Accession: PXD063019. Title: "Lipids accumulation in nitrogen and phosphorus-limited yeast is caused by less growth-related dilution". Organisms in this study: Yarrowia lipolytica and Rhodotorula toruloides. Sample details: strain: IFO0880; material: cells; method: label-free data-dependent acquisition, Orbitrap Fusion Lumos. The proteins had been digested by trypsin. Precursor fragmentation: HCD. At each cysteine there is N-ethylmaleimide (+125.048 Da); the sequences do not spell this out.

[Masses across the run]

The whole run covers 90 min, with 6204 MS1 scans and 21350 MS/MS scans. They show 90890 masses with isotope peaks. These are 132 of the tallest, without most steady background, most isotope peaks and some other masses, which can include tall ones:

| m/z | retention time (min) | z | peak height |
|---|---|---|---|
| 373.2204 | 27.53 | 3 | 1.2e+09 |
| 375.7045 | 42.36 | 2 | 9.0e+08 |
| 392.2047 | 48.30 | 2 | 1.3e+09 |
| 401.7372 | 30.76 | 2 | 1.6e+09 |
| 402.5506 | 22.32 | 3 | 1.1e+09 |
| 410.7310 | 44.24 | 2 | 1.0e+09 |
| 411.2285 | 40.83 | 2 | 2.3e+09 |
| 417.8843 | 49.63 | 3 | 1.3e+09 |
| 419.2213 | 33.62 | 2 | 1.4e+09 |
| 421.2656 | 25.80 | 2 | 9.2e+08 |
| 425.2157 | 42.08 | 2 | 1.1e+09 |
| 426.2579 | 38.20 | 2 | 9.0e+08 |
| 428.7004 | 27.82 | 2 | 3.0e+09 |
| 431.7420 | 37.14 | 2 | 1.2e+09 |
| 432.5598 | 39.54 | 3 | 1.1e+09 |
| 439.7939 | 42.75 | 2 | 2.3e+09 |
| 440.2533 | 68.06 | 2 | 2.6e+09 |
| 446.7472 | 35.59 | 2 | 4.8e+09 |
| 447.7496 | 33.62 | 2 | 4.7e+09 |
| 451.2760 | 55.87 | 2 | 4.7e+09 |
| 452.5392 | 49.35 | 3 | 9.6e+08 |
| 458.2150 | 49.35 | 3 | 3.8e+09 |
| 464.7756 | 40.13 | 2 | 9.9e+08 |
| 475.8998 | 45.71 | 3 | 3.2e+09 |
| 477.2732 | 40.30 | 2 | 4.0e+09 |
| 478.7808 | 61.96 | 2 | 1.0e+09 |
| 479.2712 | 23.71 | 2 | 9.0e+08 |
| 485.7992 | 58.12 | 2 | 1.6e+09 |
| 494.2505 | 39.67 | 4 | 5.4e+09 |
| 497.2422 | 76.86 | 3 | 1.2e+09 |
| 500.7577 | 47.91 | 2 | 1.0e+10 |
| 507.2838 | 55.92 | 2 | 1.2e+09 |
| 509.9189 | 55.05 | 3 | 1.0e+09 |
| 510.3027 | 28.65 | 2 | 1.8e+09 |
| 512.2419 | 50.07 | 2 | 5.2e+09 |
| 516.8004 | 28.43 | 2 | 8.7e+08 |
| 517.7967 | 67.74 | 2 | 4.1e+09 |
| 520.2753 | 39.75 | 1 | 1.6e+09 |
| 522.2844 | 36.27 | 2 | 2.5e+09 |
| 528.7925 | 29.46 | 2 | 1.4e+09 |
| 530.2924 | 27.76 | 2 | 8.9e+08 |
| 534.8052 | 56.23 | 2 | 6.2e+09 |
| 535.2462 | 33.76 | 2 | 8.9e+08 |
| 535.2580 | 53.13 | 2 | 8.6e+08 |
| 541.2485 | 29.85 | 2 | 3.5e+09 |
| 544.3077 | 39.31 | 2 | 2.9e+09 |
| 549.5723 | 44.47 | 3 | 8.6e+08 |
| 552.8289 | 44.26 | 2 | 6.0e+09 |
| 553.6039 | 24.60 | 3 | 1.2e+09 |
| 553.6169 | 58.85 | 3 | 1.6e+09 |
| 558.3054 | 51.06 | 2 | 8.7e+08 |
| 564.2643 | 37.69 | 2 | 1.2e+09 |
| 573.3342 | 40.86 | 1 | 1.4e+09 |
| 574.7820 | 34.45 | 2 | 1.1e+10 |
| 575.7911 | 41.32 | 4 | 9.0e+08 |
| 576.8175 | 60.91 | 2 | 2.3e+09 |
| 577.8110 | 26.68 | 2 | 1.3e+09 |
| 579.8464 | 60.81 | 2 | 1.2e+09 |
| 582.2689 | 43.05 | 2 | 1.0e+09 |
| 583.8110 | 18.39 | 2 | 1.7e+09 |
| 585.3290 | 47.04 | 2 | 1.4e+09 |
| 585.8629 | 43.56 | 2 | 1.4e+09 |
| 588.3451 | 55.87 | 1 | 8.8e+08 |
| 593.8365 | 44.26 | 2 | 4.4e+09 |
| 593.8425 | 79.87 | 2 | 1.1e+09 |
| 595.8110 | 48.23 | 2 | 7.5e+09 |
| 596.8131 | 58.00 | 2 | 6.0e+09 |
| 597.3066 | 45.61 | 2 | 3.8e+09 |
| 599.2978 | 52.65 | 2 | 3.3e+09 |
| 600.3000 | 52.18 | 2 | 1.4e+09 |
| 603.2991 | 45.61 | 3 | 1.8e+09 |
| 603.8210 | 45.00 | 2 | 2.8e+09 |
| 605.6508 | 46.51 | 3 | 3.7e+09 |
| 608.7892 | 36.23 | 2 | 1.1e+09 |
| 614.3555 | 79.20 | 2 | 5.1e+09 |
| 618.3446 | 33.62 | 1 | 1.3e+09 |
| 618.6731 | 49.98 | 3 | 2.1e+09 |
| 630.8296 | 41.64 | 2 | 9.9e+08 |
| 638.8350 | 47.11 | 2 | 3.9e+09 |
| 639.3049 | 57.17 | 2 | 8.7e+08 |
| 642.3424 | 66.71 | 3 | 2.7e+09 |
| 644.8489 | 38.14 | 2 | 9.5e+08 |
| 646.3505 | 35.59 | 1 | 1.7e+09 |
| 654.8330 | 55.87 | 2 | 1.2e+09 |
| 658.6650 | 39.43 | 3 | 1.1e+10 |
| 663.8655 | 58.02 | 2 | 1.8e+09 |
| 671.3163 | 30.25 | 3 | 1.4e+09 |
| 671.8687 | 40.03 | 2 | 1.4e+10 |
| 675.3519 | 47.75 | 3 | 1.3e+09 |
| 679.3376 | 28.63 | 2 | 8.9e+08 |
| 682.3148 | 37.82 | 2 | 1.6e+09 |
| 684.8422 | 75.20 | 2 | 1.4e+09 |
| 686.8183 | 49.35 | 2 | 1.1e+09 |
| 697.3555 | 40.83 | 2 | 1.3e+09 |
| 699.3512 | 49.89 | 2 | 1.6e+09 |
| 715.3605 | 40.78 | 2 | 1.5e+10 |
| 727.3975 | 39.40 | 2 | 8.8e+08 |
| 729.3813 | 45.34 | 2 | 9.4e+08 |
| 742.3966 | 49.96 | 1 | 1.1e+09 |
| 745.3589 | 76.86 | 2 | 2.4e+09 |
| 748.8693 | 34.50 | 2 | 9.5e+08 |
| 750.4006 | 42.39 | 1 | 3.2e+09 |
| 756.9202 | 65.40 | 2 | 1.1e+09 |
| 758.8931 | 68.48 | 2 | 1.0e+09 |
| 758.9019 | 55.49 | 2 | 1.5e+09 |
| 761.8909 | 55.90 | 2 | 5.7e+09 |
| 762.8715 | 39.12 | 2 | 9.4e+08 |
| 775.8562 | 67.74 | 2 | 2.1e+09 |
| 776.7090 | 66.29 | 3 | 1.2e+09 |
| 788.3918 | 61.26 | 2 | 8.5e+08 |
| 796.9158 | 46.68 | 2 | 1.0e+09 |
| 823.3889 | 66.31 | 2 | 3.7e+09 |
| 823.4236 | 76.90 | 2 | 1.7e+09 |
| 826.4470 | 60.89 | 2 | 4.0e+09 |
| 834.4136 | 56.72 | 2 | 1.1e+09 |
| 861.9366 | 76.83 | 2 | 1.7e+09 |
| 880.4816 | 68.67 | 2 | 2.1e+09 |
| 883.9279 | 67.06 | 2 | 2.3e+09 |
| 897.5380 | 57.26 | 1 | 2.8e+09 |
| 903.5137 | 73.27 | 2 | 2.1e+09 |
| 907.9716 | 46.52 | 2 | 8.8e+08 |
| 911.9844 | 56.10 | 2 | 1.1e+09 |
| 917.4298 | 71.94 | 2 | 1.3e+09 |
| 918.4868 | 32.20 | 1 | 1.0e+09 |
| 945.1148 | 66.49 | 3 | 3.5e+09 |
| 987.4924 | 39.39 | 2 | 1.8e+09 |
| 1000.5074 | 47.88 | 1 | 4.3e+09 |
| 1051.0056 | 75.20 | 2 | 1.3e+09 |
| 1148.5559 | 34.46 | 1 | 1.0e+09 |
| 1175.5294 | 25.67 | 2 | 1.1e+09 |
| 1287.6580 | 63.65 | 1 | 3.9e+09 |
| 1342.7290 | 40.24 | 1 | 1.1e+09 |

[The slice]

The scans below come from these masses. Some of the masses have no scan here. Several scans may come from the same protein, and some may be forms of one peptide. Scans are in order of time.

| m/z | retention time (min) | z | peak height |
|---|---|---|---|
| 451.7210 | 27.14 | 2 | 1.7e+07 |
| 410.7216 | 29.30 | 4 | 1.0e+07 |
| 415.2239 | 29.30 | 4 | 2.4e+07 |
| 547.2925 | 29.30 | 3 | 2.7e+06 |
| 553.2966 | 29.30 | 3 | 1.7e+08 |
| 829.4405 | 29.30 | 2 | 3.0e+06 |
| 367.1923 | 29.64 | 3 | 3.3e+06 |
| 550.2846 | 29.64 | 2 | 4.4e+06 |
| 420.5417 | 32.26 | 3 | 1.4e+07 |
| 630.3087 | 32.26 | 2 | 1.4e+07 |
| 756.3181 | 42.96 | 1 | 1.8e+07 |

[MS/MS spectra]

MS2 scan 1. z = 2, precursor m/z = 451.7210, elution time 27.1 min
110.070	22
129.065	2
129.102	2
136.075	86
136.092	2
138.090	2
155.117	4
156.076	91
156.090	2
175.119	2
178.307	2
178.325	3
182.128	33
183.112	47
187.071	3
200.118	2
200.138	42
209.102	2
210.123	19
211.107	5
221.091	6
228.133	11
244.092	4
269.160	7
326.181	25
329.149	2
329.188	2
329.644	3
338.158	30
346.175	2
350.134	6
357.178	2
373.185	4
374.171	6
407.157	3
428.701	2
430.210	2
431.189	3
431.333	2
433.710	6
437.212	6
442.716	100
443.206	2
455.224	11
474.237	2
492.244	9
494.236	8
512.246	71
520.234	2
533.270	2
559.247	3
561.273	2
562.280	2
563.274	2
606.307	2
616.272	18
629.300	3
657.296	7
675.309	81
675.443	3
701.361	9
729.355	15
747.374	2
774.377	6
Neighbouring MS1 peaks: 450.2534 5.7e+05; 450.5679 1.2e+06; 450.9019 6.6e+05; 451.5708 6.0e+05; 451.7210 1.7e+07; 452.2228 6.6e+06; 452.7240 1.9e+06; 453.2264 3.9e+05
Labelled peaks:
immonium H: 110.070
immonium Y: 136.075
y1: 156.076
int. GE: 187.071
a2: 200.138
b2-H2O: 210.123
b2-NH3: 211.107
int. YG: 221.091
b2: 228.133
int. GEG: 244.092
y2: 269.160
y3: 326.181
y6-H2O(2+): 329.149
y6(2+): 338.158
int. YGE: 350.134
int. GEGL: 357.178
b3-H2O: 373.185
b3-NH3: 374.171
int. YGEG: 407.157
b4-H2O: 430.210
b4-NH3: 431.189
y4-H2O: 437.212
p-H2O(2+): 442.716
p-NH3(2+): 443.206
y4: 455.224
y5-H2O: 494.236
y5: 512.246
b5-H2O: 559.247
b6-H2O: 616.272
y6-H2O: 657.296
y6: 675.309
b7-H2O: 729.355
y7: 774.377
Top candidate: QVYGEGLH - almost certain

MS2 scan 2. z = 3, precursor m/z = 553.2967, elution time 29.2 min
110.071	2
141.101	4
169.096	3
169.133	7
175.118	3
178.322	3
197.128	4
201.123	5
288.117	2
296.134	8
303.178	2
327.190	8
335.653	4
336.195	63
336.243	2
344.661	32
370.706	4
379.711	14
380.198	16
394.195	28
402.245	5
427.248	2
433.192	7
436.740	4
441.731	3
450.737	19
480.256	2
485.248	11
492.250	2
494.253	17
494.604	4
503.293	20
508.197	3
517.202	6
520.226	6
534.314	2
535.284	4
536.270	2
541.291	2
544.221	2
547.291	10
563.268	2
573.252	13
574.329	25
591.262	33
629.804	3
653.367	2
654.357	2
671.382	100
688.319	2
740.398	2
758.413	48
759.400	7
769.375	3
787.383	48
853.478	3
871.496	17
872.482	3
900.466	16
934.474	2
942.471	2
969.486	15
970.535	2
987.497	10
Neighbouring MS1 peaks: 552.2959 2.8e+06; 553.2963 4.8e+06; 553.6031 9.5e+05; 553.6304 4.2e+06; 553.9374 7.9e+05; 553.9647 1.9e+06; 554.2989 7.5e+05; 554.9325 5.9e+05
Labelled peaks:
immonium H: 110.071
int. AP-CO: 141.101
int. AP: 169.096
int. PV-CO: 169.133
y1: 175.118
int. PV: 197.128
int. LS: 201.123
b3: 296.134
y2: 303.178
y6-H2O(2+): 327.190
b7-H2O(2+): 335.653
y6(2+): 336.195
b7(2+): 344.661
y7-H2O(2+): 370.706
y7(2+): 379.711
b8(2+): 394.195
y3: 402.245
y8-H2O(2+): 427.248
b4: 433.192
b9-H2O(2+): 441.731
b9(2+): 450.737
b10-H2O(2+): 485.248
b10(2+): 494.253
y4: 503.293
b5: 520.226
y10(2+): 534.314
p-H2O(3+): 547.291
a6: 563.268
b6-H2O: 573.252
y5: 574.329
b6: 591.262
y6-H2O: 653.367
y6-NH3: 654.357
y6: 671.382
b7: 688.319
y7-H2O: 740.398
y7: 758.413
b8-H2O: 769.375
b8: 787.383
y8: 871.496
b9: 900.466
b10-H2O: 969.486
b10: 987.497
Top candidate: SAHHSAPVLSPATVQR - almost certain

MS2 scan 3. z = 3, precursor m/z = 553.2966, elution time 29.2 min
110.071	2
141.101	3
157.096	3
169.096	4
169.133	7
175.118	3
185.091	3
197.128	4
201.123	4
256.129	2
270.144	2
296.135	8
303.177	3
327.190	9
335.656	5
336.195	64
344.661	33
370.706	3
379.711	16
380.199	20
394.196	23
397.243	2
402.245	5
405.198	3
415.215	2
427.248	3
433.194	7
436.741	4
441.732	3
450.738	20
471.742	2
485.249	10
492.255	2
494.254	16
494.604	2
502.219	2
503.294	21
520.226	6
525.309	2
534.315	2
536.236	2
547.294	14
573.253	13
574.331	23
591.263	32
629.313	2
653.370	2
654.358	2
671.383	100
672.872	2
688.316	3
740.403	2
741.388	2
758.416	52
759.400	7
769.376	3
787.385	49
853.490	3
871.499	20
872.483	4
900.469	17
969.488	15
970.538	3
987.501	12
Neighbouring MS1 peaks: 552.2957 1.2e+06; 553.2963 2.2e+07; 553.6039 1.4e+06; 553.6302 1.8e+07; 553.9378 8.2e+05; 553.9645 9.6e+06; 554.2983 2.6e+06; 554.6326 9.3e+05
The same precursor as scan 2 and at about the same time. The peaks in common include that scan's y4, y5, y6, y6(2+), y7, y7(2+), y8 and y10(2+).
Labelled peaks:
immonium H: 110.071
int. AP-CO: 141.101
int. SP-CO: 157.096
int. AP: 169.096
int. PV-CO: 169.133
y1: 175.118
int. SP: 185.091
int. PV: 197.128
int. LS: 201.123
int. SAP: 256.129
int. PAT: 270.144
b3: 296.135
y2: 303.177
y6-H2O(2+): 327.190
b7-H2O(2+): 335.656
y6(2+): 336.195
b7(2+): 344.661
y7-H2O(2+): 370.706
y7(2+): 379.711
b8(2+): 394.196
int. PVLS: 397.243
y3: 402.245
a4: 405.198
y8-H2O(2+): 427.248
b4: 433.194
b9-H2O(2+): 441.732
b9(2+): 450.738
b10-H2O(2+): 485.249
b10(2+): 494.254
b5-H2O: 502.219
y4: 503.294
b5: 520.226
y10-H2O(2+): 525.309
y10(2+): 534.315
p-H2O(3+): 547.294
b6-H2O: 573.253
y5: 574.331
b6: 591.263
y6-H2O: 653.370
y6-NH3: 654.358
y6: 671.383
y13-H2O(2+): 672.872
b7: 688.316
y7-H2O: 740.403
y7-NH3: 741.388
y7: 758.416
b8-H2O: 769.376
b8: 787.385
y8-H2O: 853.490
y8: 871.499
b9: 900.469
b10-H2O: 969.488
b10: 987.501
Top candidate: SAHHSAPVLSPATVQR - almost certain

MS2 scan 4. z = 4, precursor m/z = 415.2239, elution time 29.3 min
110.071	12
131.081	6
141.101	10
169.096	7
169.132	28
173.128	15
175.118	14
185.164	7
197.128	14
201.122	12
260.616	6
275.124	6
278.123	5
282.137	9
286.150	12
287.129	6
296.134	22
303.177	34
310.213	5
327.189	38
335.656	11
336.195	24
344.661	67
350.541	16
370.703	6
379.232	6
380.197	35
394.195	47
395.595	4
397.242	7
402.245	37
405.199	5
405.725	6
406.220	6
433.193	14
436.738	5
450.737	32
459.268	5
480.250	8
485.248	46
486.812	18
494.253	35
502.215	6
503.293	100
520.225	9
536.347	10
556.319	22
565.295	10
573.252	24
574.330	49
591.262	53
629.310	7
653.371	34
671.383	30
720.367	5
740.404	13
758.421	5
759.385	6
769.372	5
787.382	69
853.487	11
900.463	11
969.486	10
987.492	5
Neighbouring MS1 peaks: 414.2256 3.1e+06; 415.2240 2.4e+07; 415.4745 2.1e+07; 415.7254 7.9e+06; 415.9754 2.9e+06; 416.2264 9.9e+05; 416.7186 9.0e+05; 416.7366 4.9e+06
Same neutral mass as scan 3, in a different charge state and at about the same time. Shared peaks include that scan's b10(2+), y1, y2, y3, y4, y5, y6 and y6(2+).
Labelled peaks:
immonium H: 110.071
a2: 131.081
int. AP-CO: 141.101
int. AP: 169.096
int. PV-CO: 169.132
int. LS-CO: 173.128
y1: 175.118
int. PV: 197.128
int. LS: 201.122
b5(2+): 260.616
int. HH: 275.124
b3-H2O: 278.123
y2-NH3: 286.150
b6-H2O(2+): 287.129
b3: 296.134
y2: 303.177
int. PVL: 310.213
y6-H2O(2+): 327.189
b7-H2O(2+): 335.656
y6(2+): 336.195
b7(2+): 344.661
y7-H2O(2+): 370.703
b8(2+): 394.195
int. PVLS: 397.242
y3: 402.245
a4: 405.199
b4: 433.193
b9(2+): 450.737
b10-H2O(2+): 485.248
b10(2+): 494.253
b5-H2O: 502.215
y4: 503.293
b5: 520.225
y5-H2O: 556.319
b6-H2O: 573.252
y5: 574.330
b6: 591.262
y6-H2O: 653.371
y6: 671.383
y7-H2O: 740.404
a8: 759.385
b8-H2O: 769.372
b8: 787.382
y8-H2O: 853.487
b9: 900.463
b10-H2O: 969.486
b10: 987.492
Top candidate: SAHHSAPVLSPATVQR - almost certain

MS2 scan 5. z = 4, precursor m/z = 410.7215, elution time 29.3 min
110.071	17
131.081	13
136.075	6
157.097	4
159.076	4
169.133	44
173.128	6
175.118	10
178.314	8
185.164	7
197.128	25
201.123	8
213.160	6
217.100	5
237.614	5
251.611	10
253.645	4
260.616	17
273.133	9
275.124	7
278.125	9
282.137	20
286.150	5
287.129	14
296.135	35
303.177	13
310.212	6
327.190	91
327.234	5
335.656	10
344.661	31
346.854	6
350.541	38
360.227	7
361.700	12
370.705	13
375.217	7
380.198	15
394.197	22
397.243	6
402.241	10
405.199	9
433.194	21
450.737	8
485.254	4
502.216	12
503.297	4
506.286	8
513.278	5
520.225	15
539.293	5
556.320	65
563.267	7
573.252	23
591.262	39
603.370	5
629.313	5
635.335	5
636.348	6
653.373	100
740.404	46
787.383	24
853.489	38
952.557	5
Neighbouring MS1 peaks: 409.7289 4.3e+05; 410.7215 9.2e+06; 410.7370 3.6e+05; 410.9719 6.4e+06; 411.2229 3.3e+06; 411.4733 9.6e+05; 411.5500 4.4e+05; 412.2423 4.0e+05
Labelled peaks: none
Top candidate: no peptide assigned

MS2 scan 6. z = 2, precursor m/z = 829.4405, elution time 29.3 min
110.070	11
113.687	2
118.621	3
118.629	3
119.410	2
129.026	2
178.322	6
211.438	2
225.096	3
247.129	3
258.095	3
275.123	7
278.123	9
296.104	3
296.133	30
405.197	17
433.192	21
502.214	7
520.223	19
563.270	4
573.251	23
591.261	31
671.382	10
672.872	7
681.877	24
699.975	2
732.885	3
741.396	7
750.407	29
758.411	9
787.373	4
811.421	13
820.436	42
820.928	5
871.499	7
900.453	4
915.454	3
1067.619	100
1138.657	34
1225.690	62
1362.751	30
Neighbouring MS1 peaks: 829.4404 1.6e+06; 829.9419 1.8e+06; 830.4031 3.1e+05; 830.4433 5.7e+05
Same neutral mass as scan 4, at another charge and at about the same time. The peaks in common include that scan's b3, b4, b5, b6, b8 and y6.
Labelled peaks:
immonium H: 110.070
int. HS: 225.096
int. HH-CO: 247.129
int. HH: 275.123
b3-H2O: 278.123
b3: 296.133
a4: 405.197
b4: 433.192
b5-H2O: 502.214
b5: 520.223
a6: 563.270
b6-H2O: 573.251
b6: 591.261
y6: 671.382
y13-H2O(2+): 672.872
y13(2+): 681.877
y7-NH3: 741.396
y14(2+): 750.407
y7: 758.411
b8: 787.373
p-H2O(2+): 820.436
p-NH3(2+): 820.928
y8: 871.499
y10: 1067.619
y11: 1138.657
y12: 1225.690
y13: 1362.751
Top candidate: SAHHSAPVLSPATVQR - almost certain

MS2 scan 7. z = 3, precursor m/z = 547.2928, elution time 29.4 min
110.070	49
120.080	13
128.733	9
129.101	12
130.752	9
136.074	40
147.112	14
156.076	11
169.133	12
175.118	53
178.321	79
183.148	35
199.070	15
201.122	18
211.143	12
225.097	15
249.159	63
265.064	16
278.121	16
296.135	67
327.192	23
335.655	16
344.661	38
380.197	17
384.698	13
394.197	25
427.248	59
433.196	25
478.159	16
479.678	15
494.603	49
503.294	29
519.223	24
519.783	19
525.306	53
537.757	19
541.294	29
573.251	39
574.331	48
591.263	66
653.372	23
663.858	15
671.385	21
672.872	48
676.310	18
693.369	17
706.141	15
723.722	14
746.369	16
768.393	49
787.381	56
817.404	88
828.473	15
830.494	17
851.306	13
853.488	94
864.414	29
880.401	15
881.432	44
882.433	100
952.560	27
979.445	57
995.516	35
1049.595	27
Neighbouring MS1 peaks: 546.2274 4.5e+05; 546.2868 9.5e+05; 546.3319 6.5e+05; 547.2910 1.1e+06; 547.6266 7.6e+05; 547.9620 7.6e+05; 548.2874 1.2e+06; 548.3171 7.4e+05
Compared with scan 6, the neutral mass is about 18.01 Da lighter. Recurring here: scan 6's b3, b4, b6, b8 and y6. Shifted by that mass, divided by the ion's charge: that scan's y8 to 853.488, y10 to 1049.595, y13(2+) to 672.872.
Labelled peaks:
immonium H: 110.070
y1: 175.118
int. TV: 201.122
int. HS: 225.097
b3-H2O: 278.121
b3: 296.135
y6-H2O(2+): 327.192
b7-H2O(2+): 335.655
b7(2+): 344.661
b8(2+): 394.197
y8(2+): 427.248
b4: 433.196
y14(3+): 494.603
y4: 503.294
y10(2+): 525.306
p-H2O(3+): 541.294
b6-H2O: 573.251
y5: 574.331
b6: 591.263
y6-H2O: 653.372
y13-H2O(2+): 663.858
y6: 671.385
y13(2+): 672.872
y15-NH3(2+): 768.393
b8: 787.381
y8: 853.488
y9: 952.560
y10: 1049.595
Top candidate: SAHHSAPVLS(-18.01)PATVQR - more likely than not

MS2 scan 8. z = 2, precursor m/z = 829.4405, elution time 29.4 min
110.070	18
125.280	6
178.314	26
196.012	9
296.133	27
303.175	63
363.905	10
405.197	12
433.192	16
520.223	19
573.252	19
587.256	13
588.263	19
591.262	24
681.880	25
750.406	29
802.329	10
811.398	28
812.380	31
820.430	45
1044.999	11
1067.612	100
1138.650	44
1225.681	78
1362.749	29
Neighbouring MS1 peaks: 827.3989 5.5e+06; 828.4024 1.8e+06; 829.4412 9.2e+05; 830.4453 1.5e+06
The same precursor as scan 6 and at about the same time. Shared peaks include scan 6's b5, b6, y10, y11, y12, y13, y13(2+) and y14(2+).
Labelled peaks:
immonium H: 110.070
b3: 296.133
y2: 303.175
a4: 405.197
b4: 433.192
b5: 520.223
b6-H2O: 573.252
b6: 591.262
y13(2+): 681.880
y14(2+): 750.406
p-H2O(2+): 820.430
y10: 1067.612
y11: 1138.650
y12: 1225.681
y13: 1362.749
Top candidate: SAHHSAPVLSPATVQR - highly likely

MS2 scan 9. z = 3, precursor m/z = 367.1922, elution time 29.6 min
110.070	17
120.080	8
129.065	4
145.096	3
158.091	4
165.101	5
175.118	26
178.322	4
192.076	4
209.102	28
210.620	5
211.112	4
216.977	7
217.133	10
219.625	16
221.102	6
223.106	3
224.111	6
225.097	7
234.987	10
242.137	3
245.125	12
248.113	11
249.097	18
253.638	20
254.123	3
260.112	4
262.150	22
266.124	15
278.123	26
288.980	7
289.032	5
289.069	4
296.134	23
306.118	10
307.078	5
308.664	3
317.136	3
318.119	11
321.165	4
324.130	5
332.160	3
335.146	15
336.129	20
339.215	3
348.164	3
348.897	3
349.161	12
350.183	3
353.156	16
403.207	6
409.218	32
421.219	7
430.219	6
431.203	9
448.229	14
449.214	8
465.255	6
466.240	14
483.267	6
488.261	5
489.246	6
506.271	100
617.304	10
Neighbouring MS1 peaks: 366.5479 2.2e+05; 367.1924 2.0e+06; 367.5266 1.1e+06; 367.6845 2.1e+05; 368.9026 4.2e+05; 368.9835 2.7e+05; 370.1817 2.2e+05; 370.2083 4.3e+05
Labelled peaks:
immonium H: 110.070
immonium F: 120.080
y1-NH3: 158.091
y1: 175.118
int. HS: 225.097
y2-NH3: 245.125
b2-H2O: 248.113
b2-NH3: 249.097
y4(2+): 253.638
y2: 262.150
b2: 266.124
y5-H2O(2+): 308.664
int. PFS: 332.160
b3-H2O: 335.146
b3-NH3: 336.129
b3: 353.156
y3: 409.218
b4-H2O: 448.229
b4-NH3: 449.214
b4: 466.240
y4-H2O: 488.261
y4-NH3: 489.246
y4: 506.271
y5-NH3: 617.304
Top candidate: QHSLQPFSR - almost certain

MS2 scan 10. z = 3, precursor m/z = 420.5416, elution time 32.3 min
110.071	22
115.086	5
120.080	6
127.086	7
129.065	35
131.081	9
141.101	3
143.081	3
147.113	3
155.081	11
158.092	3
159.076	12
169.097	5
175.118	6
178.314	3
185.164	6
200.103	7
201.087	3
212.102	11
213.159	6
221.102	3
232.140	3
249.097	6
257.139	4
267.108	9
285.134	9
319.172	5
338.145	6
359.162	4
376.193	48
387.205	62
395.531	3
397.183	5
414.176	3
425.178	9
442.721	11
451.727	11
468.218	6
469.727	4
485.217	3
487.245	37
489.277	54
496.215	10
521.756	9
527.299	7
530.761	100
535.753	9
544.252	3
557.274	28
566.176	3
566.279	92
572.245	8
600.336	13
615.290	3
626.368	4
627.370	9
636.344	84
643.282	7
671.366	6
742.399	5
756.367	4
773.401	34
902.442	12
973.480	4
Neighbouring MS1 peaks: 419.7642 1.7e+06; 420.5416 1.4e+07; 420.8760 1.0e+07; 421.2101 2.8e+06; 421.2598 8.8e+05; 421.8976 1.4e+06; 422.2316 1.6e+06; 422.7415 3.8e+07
Labelled peaks:
immonium H: 110.071
int. AA-CO: 115.086
immonium F: 120.080
b2: 129.065
int. AS-CO: 131.081
int. AA: 143.081
y1-NH3: 158.092
int. AS: 159.076
y1: 175.118
b3: 200.103
int. AE: 201.087
y2: 232.140
int. EH-H2O: 249.097
int. HF-CO: 257.139
int. EH: 267.108
int. HF: 285.134
y3: 319.172
int. AEH: 338.145
y4-NH3: 359.162
y4: 376.193
y7(2+): 387.205
int. EHF: 414.176
int. SAEH: 425.178
y8(2+): 451.727
y9(2+): 487.245
y5: 489.277
y10-H2O(2+): 521.756
y10(2+): 530.761
y11-H2O(2+): 557.274
y11(2+): 566.279
y6: 636.344
y7: 773.401
y8: 902.442
y9: 973.480
Top candidate: GAASAEHFLGSGR - almost certain

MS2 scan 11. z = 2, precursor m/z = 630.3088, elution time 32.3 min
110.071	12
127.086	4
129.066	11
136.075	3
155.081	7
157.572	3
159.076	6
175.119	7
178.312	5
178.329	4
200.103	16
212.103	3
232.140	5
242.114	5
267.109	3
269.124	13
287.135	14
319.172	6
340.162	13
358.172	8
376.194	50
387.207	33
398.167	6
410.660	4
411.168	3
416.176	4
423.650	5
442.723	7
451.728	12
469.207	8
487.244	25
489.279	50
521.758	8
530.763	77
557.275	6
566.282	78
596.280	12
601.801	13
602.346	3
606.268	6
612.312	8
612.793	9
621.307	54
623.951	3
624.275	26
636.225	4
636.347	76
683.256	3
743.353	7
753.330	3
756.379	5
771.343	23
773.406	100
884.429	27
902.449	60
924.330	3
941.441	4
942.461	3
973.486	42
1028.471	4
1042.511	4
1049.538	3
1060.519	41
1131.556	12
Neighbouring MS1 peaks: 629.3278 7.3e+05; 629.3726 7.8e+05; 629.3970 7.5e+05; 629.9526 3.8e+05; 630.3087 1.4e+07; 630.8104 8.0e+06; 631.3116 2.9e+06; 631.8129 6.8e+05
Same neutral mass as scan 10, in a different charge state and at about the same time. The peaks in common include scan 10's y7, y7(2+), y8, y8(2+), y9, y9(2+), y10(2+) and y11(2+).
Labelled peaks:
immonium H: 110.071
b2: 129.066
int. AS: 159.076
y1: 175.119
b3: 200.103
y2: 232.140
int. EH: 267.109
b4-H2O: 269.124
b4: 287.135
y3: 319.172
b5-H2O: 340.162
b5: 358.172
y4: 376.194
y7(2+): 387.207
y8(2+): 451.728
b6-H2O: 469.207
y9(2+): 487.244
y5: 489.279
y10-H2O(2+): 521.758
y10(2+): 530.763
y11-H2O(2+): 557.275
y11(2+): 566.282
a7: 596.280
y12(2+): 601.801
b7-H2O: 606.268
p-H2O(2+): 621.307
b7: 624.275
y6: 636.347
a8: 743.353
b8-H2O: 753.330
y7-NH3: 756.379
b8: 771.343
y7: 773.406
b9: 884.429
y8: 902.449
b10: 941.441
y9: 973.486
y10-H2O: 1042.511
y10: 1060.519
y11: 1131.556
Top candidate: GAASAEHFLGSGR - almost certain

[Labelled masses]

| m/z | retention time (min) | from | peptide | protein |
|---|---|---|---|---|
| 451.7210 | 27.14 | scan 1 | QVYGEGLH | BY PROTMAP: gi|472583343|gb|EMS20986.1| Glutathione S-transferase [Rhodosporidium toruloides NP11] gi|647401746|emb|CDR48101.1| RHTO0S16e01266g1_1 [Rhodosporidium toruloides] (A0A0K3CDI5) |
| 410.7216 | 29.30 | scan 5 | not assigned | - |
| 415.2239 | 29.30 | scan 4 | SAHHSAPVLSPATVQR | BY PROTMAP: gi|472583343|gb|EMS20986.1| Glutathione S-transferase [Rhodosporidium toruloides NP11] gi|647401746|emb|CDR48101.1| RHTO0S16e01266g1_1 [Rhodosporidium toruloides] (A0A0K3CDI5) |
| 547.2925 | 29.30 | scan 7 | SAHHSAPVLS(-18.01)PATVQR (uncertain) | BY PROTMAP: gi|472583343|gb|EMS20986.1| Glutathione S-transferase [Rhodosporidium toruloides NP11] gi|647401746|emb|CDR48101.1| RHTO0S16e01266g1_1 [Rhodosporidium toruloides] (A0A0K3CDI5), if the peptide is right |
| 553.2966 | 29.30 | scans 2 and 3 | SAHHSAPVLSPATVQR | BY PROTMAP: gi|472583343|gb|EMS20986.1| Glutathione S-transferase [Rhodosporidium toruloides NP11] gi|647401746|emb|CDR48101.1| RHTO0S16e01266g1_1 [Rhodosporidium toruloides] (A0A0K3CDI5) |
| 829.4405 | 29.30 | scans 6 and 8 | SAHHSAPVLSPATVQR | BY PROTMAP: gi|472583343|gb|EMS20986.1| Glutathione S-transferase [Rhodosporidium toruloides NP11] gi|647401746|emb|CDR48101.1| RHTO0S16e01266g1_1 [Rhodosporidium toruloides] (A0A0K3CDI5) |
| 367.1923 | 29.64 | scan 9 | QHSLQPFSR | BY PROTMAP: gi|472588583|gb|EMS26055.1| phosphopantothenate-cysteine ligase [Rhodosporidium toruloides NP11] gi|647396372|emb|CDR38498.1| RHTO0S03e10176g1_1 [Rhodosporidium toruloides] (A0A0K3C7W7) |
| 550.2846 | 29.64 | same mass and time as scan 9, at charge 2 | QHSLQPFSR | BY PROTMAP: gi|472588583|gb|EMS26055.1| phosphopantothenate-cysteine ligase [Rhodosporidium toruloides NP11] gi|647396372|emb|CDR38498.1| RHTO0S03e10176g1_1 [Rhodosporidium toruloides] (A0A0K3C7W7) |
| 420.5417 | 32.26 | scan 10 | GAASAEHFLGSGR | BY PROTMAP: gi|472588583|gb|EMS26055.1| phosphopantothenate-cysteine ligase [Rhodosporidium toruloides NP11] gi|647396372|emb|CDR38498.1| RHTO0S03e10176g1_1 [Rhodosporidium toruloides] (A0A0K3C7W7) |
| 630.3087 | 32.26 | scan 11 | GAASAEHFLGSGR | BY PROTMAP: gi|472588583|gb|EMS26055.1| phosphopantothenate-cysteine ligase [Rhodosporidium toruloides NP11] gi|647396372|emb|CDR38498.1| RHTO0S03e10176g1_1 [Rhodosporidium toruloides] (A0A0K3C7W7) |
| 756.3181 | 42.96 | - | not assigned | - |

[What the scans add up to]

- Scans 1, 2, 3, 4, 6 and 8: 2 peptides of BY PROTMAP: gi|472583343|gb|EMS20986.1| Glutathione S-transferase [Rhodosporidium toruloides NP11] gi|647401746|emb|CDR48101.1| RHTO0S16e01266g1_1 [Rhodosporidium toruloides] (FGENESH: predicted gene_2.276, A0A0K3CDI5). These scans cover residues 102-117 and 303-310 of its 310 residues. Scan 7 may belong here too.
- Scans 9, 10 and 11: 2 peptides of BY PROTMAP: gi|472588583|gb|EMS26055.1| phosphopantothenate-cysteine ligase [Rhodosporidium toruloides NP11] gi|647396372|emb|CDR38498.1| RHTO0S03e10176g1_1 [Rhodosporidium toruloides] (FGENESH: predicted gene_1.451, A0A0K3C7W7). These scans cover residues 72-84 and 93-101 of its 381 residues.